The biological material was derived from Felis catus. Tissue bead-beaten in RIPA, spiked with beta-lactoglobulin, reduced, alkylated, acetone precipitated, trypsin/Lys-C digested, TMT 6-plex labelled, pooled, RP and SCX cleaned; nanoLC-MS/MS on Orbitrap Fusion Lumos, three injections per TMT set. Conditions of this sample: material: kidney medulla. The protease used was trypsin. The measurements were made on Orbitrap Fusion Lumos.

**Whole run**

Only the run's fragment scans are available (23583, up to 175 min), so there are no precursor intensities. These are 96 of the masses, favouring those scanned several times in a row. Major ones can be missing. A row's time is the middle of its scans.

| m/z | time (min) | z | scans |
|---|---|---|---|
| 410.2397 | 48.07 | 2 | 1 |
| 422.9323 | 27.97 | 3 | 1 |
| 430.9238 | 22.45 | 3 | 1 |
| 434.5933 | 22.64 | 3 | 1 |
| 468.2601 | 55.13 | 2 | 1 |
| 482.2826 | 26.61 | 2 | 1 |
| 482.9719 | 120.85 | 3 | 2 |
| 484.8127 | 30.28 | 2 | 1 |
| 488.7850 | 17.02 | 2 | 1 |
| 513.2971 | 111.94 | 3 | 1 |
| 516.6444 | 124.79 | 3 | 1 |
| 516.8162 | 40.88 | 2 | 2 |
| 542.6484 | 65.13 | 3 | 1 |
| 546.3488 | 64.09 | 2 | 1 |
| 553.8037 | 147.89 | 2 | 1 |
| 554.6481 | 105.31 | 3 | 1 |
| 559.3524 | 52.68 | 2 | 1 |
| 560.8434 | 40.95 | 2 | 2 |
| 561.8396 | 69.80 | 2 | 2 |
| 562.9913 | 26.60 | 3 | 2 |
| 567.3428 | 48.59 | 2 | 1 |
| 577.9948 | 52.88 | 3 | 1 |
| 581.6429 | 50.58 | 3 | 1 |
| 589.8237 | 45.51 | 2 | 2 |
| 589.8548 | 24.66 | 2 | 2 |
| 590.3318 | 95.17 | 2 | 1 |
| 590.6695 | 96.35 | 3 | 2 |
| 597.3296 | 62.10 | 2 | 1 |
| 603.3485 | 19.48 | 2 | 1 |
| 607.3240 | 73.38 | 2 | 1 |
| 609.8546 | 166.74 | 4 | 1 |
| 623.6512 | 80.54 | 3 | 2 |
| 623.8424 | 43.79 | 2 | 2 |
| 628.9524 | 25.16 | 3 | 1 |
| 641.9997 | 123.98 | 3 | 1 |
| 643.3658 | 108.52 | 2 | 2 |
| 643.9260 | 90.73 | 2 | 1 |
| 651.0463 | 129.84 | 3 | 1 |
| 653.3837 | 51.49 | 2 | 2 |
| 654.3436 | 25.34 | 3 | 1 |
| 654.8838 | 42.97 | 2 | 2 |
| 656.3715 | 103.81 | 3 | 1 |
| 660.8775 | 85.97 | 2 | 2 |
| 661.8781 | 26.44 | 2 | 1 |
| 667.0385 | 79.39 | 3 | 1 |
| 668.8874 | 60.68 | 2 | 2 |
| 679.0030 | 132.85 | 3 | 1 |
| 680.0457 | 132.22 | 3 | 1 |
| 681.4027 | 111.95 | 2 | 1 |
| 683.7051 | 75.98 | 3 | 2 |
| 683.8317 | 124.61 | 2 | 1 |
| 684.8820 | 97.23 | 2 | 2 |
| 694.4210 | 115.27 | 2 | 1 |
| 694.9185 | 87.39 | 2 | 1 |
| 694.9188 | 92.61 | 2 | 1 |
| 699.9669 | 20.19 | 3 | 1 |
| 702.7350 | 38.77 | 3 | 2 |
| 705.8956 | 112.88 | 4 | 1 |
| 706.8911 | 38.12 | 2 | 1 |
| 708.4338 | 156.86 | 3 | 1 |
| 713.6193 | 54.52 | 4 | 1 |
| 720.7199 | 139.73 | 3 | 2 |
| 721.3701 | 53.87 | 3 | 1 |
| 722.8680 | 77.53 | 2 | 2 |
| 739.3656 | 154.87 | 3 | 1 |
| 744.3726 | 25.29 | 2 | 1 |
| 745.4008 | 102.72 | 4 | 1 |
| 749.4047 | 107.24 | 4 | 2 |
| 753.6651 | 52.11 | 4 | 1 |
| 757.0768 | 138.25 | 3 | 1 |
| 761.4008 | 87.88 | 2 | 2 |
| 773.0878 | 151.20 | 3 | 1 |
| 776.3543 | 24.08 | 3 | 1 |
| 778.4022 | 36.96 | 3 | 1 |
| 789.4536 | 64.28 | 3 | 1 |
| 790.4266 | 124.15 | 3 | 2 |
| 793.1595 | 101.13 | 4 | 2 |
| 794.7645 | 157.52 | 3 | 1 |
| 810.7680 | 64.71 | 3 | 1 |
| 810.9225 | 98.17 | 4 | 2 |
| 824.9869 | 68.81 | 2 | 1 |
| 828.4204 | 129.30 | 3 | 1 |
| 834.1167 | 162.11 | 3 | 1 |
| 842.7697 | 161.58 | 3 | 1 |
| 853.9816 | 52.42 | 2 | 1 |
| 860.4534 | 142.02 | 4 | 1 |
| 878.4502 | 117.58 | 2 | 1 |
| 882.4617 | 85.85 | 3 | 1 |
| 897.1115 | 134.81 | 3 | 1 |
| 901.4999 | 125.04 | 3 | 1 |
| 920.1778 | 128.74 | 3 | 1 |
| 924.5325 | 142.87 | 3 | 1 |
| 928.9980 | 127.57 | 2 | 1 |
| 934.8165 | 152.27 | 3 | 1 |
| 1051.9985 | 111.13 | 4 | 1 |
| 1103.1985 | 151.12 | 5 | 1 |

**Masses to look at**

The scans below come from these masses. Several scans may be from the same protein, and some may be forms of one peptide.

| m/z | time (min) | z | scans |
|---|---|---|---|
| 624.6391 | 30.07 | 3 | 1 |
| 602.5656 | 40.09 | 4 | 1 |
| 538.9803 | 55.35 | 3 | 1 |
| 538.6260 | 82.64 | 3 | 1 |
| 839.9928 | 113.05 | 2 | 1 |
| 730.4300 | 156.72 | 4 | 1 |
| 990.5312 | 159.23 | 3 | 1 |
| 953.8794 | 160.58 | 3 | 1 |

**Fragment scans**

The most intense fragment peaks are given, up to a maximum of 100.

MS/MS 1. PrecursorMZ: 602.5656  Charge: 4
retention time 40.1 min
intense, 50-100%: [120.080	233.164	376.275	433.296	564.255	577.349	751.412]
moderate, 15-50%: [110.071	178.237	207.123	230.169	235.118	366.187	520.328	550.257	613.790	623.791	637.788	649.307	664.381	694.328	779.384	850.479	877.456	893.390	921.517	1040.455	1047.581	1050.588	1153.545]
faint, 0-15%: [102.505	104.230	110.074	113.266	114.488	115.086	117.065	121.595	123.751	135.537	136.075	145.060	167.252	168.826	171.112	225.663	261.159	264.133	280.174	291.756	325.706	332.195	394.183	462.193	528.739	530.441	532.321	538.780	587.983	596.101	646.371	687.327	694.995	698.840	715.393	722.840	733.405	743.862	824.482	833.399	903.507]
Marked peaks: y1+ +K(tmt) = 376.275 | y2+ +G = 433.296 | y3+ +S = 520.328 | y4+ +G = 577.349 | y5+ +S = 664.381 | y6+ +S = 751.412 | y7+ +V = 850.479 | y8+ +A = 921.517 | y15++ = 877.456 | b2+ +LF = 261.159 | b3+ +A = 332.195 | b9+ = 1040.455 | b10+ +L = 1153.545 | b12++ +PH = 694.328 | b13++ +V = 743.862 | b14++ +A = 779.384 | y4-H2O++ = 280.174 | y5-H2O+ = 646.371 | y6-H2O+ = 733.405 | y8-H2O+ = 903.507 | a2+ = 233.164 | int SG-CO = 117.065 | int SG = 145.060 | int VA = 171.112 | int HP-CO = 207.123 | int HP = 235.118 | int AANH = 394.183 | immonium H = 110.071 | immonium F = 120.080 | tag ion = 230.169
Candidate: LFAANHPEC(cam)LPHVAVSSGSGK(tmt)
Reliability: confident, 99%

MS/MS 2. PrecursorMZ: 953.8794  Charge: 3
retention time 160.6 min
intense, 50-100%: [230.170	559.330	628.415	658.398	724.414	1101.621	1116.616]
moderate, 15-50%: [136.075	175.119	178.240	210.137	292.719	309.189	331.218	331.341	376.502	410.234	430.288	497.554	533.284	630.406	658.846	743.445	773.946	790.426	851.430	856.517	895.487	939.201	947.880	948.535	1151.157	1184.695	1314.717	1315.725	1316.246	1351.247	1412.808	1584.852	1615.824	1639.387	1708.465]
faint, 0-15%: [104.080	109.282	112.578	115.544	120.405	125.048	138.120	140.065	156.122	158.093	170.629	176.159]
Marked peaks: y1+ +R = 175.119 | y6+ = 628.415 | y7+ +D = 743.445 | y8+ +L = 856.517 | y11+ +NTI = 1184.695 | y13+ +VE = 1412.808 | y15+ +GD = 1584.852 | y18++ +PYK(tmt) = 1101.621 | y19++ +V = 1151.157 | b1+ +(tmt)-T = 331.218 | b2+ +V = 430.288 | b3+ +E = 559.330 | b4+ +V = 658.398 | b9++ = 724.414 | b10++ +V = 773.946 | b12++ +EN = 895.487 | b16++ = 1116.616 | y1-NH3+ = 158.093 | a4+ = 630.406 | parent-H2O+++ = 947.880 | int PYK(tmt)GD = 790.426 | immonium Y = 136.075 | tag ion = 230.170
Candidate: (tmt)-TVEVPYK(tmt)GDVENTILDILGGLR
Reliability: confident, 99%

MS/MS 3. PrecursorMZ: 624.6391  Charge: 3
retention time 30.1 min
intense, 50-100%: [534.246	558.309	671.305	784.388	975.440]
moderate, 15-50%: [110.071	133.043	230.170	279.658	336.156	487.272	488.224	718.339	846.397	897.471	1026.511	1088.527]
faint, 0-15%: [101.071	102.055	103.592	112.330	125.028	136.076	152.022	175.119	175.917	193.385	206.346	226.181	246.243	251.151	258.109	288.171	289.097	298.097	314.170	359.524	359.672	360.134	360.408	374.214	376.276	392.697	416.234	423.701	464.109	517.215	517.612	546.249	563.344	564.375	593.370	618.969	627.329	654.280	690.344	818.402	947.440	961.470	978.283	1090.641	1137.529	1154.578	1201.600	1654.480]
Marked peaks: y1+ +R = 175.119 | y3+ +AQ = 374.214 | y4+ +C(cam) = 534.246 | y5+ +H = 671.305 | y5++ = 336.156 | y6+ +L = 784.388 | y6++ = 392.697 | y7+ +L = 897.471 | y8+ +E = 1026.511 | y9+ +Q = 1154.578 | b2+ +(tmt)-GE = 416.234 | b3+ +A = 487.272 | b4+ +A = 558.309 | b5+ +C(cam) = 718.339 | b6+ +Q = 846.397 | b7+ +E = 975.440 | b8+ +L = 1088.527 | b9+ +L = 1201.600 | y4-NH3+ = 517.215 | y5-NH3+ = 654.280 | a5+ = 690.344 | a6+ = 818.402 | a7+ = 947.440 | parent-NH3+++ = 618.969 | int LH = 251.151 | int QE = 258.109 | int C(cam)Q = 289.097 | int HC(cam) = 298.097 | int AC(cam)Q = 360.134 | immonium Q = 101.071 | immonium E = 102.055 | immonium H = 110.071 | immonium C(cam) = 133.043 | tag ion = 230.170
Candidate: (tmt)-GEAAC(cam)QELLHC(cam)AQR
Reliability: confident, 99%

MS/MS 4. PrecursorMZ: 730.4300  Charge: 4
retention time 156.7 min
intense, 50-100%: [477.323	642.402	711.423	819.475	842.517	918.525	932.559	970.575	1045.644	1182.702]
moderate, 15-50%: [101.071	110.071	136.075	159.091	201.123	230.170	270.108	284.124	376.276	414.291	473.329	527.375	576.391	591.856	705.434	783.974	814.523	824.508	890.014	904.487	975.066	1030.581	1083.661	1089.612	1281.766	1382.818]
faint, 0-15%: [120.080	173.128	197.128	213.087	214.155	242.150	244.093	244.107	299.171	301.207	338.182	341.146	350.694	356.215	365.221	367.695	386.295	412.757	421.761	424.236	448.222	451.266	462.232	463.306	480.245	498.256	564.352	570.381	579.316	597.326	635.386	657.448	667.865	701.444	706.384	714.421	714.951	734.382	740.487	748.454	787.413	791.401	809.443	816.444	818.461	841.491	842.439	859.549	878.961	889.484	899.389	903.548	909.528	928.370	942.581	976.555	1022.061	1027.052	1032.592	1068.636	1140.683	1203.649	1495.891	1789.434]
Marked peaks: y1+ +K(tmt) = 376.276 | y2+ +T = 477.323 | y3+ +V = 576.391 | y4+ +E = 705.434 | y5+ +N = 819.475 | y6+ +I = 932.559 | y7+ +L = 1045.644 | y8+ +H = 1182.702 | y8++ = 591.856 | y9+ +V = 1281.766 | y10+ +T = 1382.818 | y11+ +L = 1495.891 | y11++ = 748.454 | y12++ +A = 783.974 | y13++ +D = 841.491 | y14++ +P = 890.014 | y15++ +G = 918.525 | y16++ +L = 975.066 | b1+ +(tmt)-A = 301.207 | b2+ +L = 414.291 | b3+ +L = 527.375 | b4+ +D = 642.402 | b6+ +SL = 842.517 | b7+ +Q = 970.575 | b8+ +L = 1083.661 | b9+ +G = 1140.683 | y17-NH3++ = 1030.581 | b5-H2O+ = 711.423 | b6-H2O+ = 824.508 | a2+ = 386.295 | a6+ = 814.523 | a7+ = 942.581 | int SL-CO = 173.128 | int SL = 201.123 | int PD = 213.087 | int LQ-CO = 214.155 | int LQ = 242.150 | int NE = 244.093 | int GPD = 270.108 | int PDA = 284.124 | int QLG = 299.171 | int TVH = 338.182 | int GPDA = 341.146 | int LTVH = 451.266 | int VHLI = 463.306 | int PDALT = 498.256 | int PDALTV = 597.326 | immonium Q = 101.071 | immonium H = 110.071 | tag ion = 230.170
Candidate: (tmt)-ALLDSLQLGPDALTVHLINEVTK(tmt)
Reliability: confident, 99%

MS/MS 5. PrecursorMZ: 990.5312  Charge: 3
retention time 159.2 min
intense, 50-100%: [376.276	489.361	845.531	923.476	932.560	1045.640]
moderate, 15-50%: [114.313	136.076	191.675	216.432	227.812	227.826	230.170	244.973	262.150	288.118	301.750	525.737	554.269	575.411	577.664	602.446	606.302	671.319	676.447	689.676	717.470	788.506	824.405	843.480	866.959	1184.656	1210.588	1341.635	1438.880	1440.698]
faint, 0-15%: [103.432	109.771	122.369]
Marked peaks: y1+ +K(tmt) = 376.276 | y2+ +I = 489.361 | y3+ +I = 602.446 | y4+ +D = 717.470 | y5+ +A = 788.506 | y6+ +G = 845.531 | y7+ +S = 932.560 | y8+ +L = 1045.640 | b5+ = 554.269 | b8+ +GNV = 824.405 | b9+ +V = 923.476 | b12+ +TGE = 1210.588 | b13+ +M = 1341.635 | b13++ = 671.319 | b14+ +V = 1440.698 | int TGE = 288.118 | tag ion = 230.170
Candidate: HTIMAGNVVTGEMVEELILSGADIIK(tmt)
Reliability: confident, 99%

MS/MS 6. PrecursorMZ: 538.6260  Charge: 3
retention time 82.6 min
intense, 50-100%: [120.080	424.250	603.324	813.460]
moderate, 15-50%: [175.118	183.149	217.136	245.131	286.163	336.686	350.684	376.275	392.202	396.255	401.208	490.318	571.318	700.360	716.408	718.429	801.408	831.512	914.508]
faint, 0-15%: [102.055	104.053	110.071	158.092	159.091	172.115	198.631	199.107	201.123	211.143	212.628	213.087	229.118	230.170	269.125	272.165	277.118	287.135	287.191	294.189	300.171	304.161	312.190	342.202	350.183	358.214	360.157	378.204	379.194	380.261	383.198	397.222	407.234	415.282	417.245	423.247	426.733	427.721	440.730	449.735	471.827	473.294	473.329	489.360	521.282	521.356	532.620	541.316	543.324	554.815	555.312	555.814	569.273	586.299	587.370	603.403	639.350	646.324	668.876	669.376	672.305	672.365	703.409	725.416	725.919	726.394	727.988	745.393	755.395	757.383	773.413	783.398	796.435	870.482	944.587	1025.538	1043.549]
Marked peaks: y1+ +R = 175.118 | y2+ +E = 304.161 | y3+ +I = 417.245 | y4+ +W = 603.324 | y5+ +I = 716.408 | y6+ +P = 813.460 | y6++ = 407.234 | y7+ +T = 914.508 | y8+ +E = 1043.549 | b1+ +(tmt)-G = 287.191 | b2+ +H = 424.250 | b2++ = 212.628 | b3+ +F = 571.318 | b3++ = 286.163 | b4+ +E = 700.360 | b4++ = 350.684 | b5+ +T = 801.408 | b5++ = 401.208 | b6++ +P = 449.735 | y1-NH3+ = 158.092 | y2-NH3+ = 287.135 | y4-NH3+ = 586.299 | y6-NH3+ = 796.435 | y8-H2O+ = 1025.538 | b5-H2O+ = 783.398 | b5-H2O++ = 392.202 | b6-H2O++ = 440.730 | a2+ = 396.255 | a3+ = 543.324 | a4+ = 672.365 | a5+ = 773.413 | parent-H2O+++ = 532.620 | int PI-CO = 183.149 | int TP = 199.107 | int PI = 211.143 | int FE = 277.118 | int IW = 300.171 | int TPI = 312.190 | int PIW = 397.222 | int PIWIE = 639.350 | immonium E = 102.055 | immonium H = 110.071 | immonium F = 120.080 | immonium W = 159.091 | tag ion = 230.170
Candidate: (tmt)-GHFETPIWIER
Reliability: confident, 99%

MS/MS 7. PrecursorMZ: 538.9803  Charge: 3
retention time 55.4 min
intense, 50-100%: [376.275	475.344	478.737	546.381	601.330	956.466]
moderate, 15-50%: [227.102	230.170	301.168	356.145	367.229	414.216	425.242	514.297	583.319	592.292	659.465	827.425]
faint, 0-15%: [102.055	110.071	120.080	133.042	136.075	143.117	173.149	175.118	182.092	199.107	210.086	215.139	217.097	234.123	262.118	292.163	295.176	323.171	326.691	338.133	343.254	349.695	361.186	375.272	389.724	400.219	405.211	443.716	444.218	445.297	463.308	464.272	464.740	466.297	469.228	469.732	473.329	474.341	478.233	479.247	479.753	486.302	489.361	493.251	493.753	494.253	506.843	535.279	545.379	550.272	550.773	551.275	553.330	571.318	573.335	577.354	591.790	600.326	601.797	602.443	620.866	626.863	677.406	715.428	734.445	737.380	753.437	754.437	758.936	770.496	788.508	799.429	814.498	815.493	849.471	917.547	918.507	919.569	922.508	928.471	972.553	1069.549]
Marked peaks: y1+ +K(tmt) = 376.275 | y2+ +V = 475.344 | y3+ +A = 546.381 | y4+ +I = 659.465 | y5+ +E = 788.508 | y6+ +E = 917.547 | b1+ +(tmt)-H = 367.229 | b2+ +F = 514.297 | b3+ +S = 601.330 | b3++ = 301.168 | b4++ +P = 349.695 | b5+ +E = 827.425 | b5++ = 414.216 | b6+ +E = 956.466 | b6++ = 478.737 | b7+ +I = 1069.549 | b7++ = 535.279 | y5-H2O+ = 770.496 | b3-H2O+ = 583.319 | b3-H2O++ = 292.163 | b5-H2O++ = 405.211 | b6-H2O++ = 469.732 | a2+ = 486.302 | a3+ = 573.335 | a5+ = 799.429 | a6+ = 928.471 | int PE-CO = 199.107 | int PE = 227.102 | int PEE-H2O = 338.133 | int PEE = 356.145 | int PEEI = 469.228 | immonium E = 102.055 | immonium H = 110.071 | immonium F = 120.080 | tag ion = 230.170
Candidate: (tmt)-HFSPEEIAVK(tmt)
Reliability: confident, 99%

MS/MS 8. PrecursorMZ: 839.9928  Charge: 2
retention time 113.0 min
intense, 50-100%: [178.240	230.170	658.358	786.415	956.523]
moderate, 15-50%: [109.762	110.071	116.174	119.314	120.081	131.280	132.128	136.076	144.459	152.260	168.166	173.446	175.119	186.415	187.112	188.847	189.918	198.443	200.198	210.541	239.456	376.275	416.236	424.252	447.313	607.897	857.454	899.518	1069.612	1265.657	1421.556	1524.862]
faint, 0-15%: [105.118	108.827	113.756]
Marked peaks: y1+ +K(tmt) = 376.275 | y2+ +A = 447.313 | b2+ +(tmt)-EG = 416.236 | b4+ +LE = 658.358 | b5+ +Q = 786.415 | b6+ +A = 857.454 | b7+ +V = 956.523 | b8+ +L = 1069.612 | immonium Y = 136.076 | tag ion = 230.170
Candidate: (tmt)-EGLEQAVLYAK(tmt)
Reliability: confident, 99%

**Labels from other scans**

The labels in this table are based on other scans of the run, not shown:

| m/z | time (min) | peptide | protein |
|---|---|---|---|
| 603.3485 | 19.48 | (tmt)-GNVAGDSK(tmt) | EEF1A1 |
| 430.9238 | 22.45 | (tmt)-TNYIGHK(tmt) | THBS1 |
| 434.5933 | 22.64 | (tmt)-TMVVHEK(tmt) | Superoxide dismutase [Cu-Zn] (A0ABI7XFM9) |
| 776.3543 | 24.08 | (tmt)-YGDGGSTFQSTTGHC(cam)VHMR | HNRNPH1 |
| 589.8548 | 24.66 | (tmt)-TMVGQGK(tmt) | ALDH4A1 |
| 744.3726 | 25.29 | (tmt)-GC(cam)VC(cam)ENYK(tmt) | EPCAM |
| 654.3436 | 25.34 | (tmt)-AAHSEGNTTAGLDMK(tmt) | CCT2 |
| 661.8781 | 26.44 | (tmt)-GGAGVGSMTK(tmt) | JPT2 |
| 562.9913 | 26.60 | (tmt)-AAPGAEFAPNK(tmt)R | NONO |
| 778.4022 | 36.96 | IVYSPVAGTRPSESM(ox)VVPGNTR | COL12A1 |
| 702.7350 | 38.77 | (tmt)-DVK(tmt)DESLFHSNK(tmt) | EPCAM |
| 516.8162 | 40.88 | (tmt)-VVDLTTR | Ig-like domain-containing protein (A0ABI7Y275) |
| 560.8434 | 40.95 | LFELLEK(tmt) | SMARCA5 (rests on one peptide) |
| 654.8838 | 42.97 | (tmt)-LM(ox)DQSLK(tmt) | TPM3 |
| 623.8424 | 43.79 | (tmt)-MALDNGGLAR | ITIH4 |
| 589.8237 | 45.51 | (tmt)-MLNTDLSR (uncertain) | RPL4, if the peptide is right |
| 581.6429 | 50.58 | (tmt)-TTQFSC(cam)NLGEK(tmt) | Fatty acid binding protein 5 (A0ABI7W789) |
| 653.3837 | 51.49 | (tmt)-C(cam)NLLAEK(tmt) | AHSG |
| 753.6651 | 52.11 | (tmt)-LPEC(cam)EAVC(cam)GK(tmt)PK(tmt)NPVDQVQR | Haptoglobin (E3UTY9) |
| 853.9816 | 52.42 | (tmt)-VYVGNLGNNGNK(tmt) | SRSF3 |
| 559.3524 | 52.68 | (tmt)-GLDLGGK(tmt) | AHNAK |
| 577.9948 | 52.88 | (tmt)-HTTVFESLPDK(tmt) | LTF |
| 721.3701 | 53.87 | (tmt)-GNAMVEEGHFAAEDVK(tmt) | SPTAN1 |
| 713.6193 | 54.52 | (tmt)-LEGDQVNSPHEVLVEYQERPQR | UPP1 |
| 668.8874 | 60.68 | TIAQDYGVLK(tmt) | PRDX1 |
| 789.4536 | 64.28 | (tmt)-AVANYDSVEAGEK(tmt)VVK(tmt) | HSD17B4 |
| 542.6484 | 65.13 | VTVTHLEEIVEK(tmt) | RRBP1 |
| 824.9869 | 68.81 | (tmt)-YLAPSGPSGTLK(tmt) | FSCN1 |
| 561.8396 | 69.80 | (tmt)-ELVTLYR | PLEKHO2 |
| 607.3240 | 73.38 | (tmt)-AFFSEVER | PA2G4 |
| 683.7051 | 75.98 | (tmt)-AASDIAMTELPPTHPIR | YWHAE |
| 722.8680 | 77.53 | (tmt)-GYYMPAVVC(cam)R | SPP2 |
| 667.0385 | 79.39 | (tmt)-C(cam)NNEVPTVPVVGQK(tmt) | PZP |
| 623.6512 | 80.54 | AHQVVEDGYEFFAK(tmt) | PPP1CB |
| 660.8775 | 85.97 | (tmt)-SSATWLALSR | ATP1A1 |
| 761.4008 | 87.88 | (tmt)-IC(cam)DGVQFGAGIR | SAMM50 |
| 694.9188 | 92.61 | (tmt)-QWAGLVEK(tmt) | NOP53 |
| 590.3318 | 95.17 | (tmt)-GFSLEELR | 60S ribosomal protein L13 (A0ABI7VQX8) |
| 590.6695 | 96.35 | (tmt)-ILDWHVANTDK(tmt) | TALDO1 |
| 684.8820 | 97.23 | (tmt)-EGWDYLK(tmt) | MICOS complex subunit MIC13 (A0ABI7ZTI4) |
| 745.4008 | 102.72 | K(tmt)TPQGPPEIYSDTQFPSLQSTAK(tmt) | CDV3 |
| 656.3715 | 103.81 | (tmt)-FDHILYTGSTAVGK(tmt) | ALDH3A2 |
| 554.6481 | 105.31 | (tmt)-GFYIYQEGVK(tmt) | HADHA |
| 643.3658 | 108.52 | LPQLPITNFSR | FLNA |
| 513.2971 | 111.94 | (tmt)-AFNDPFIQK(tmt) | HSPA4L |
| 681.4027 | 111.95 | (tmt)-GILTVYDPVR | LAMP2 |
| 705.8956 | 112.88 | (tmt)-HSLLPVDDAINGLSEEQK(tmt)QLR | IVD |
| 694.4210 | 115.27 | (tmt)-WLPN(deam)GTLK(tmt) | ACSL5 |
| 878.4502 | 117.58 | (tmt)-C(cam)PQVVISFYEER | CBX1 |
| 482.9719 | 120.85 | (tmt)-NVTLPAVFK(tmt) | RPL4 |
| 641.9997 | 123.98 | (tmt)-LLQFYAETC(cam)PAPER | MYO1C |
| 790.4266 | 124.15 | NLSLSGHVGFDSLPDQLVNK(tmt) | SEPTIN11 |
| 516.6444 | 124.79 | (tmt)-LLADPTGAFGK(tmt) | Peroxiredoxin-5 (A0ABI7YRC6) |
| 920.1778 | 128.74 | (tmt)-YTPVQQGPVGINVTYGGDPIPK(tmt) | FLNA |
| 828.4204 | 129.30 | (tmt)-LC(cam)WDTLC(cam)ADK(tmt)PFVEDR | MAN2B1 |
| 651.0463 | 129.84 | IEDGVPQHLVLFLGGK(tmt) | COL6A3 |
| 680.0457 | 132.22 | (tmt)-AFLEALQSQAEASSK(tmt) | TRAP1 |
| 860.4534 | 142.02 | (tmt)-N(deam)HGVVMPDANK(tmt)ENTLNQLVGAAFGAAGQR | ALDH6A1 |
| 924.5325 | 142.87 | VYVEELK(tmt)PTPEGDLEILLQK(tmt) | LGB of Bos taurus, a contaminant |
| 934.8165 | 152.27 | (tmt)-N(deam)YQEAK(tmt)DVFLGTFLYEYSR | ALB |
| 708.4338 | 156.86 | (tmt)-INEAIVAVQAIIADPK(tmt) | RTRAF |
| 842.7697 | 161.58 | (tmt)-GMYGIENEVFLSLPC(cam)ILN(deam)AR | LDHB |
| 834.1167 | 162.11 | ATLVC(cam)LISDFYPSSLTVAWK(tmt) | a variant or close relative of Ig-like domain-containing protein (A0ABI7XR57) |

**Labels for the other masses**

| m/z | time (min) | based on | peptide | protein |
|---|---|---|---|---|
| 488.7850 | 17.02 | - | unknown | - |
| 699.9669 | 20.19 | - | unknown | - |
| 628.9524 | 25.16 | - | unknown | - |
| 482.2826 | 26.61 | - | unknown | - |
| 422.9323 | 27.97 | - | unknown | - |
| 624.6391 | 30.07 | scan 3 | (tmt)-GEAAC(cam)QELLHC(cam)AQR | NOL3 |
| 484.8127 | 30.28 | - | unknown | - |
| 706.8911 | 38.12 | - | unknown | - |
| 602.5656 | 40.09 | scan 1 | LFAANHPEC(cam)LPHVAVSSGSGK(tmt) | GMPR |
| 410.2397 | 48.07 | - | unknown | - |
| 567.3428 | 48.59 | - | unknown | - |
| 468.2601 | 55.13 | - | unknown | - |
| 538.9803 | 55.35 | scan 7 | (tmt)-HFSPEEIAVK(tmt) | HSPB6 |
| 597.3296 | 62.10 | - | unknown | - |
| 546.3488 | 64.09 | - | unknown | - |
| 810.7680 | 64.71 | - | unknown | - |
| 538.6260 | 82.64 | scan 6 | (tmt)-GHFETPIWIER | GANAB |
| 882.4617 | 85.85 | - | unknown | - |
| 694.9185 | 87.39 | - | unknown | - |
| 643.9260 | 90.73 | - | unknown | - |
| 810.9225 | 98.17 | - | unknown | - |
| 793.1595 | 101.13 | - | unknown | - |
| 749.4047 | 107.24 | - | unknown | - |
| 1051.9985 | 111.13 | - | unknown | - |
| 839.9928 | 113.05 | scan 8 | (tmt)-EGLEQAVLYAK(tmt) | HYI |
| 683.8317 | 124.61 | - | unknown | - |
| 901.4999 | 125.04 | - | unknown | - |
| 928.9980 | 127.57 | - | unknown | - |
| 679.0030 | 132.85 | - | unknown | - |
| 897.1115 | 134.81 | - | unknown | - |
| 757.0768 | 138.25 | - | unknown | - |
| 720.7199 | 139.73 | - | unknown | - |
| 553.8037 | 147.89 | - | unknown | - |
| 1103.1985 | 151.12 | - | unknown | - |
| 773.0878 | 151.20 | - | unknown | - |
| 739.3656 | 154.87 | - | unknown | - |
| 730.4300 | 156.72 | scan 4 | (tmt)-ALLDSLQLGPDALTVHLINEVTK(tmt) | GANAB |
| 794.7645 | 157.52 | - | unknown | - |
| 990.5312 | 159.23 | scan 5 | HTIMAGNVVTGEMVEELILSGADIIK(tmt) | GMPR |
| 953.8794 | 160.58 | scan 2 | (tmt)-TVEVPYK(tmt)GDVENTILDILGGLR | GMPR |
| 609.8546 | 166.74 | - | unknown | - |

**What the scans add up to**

- Scans 1, 2 and 5: 3 peptides of GMP reductase (GMPR, A0ABI7Z2Y3). These scans cover residues 83-103, 148-173 and 288-309 of its 341 residues.
- Scans 4 and 6: 2 peptides of Glucosidase II alpha subunit (GANAB, A0ABI8ARR4). These scans cover residues 62-84 and 881-891 of its 944 residues.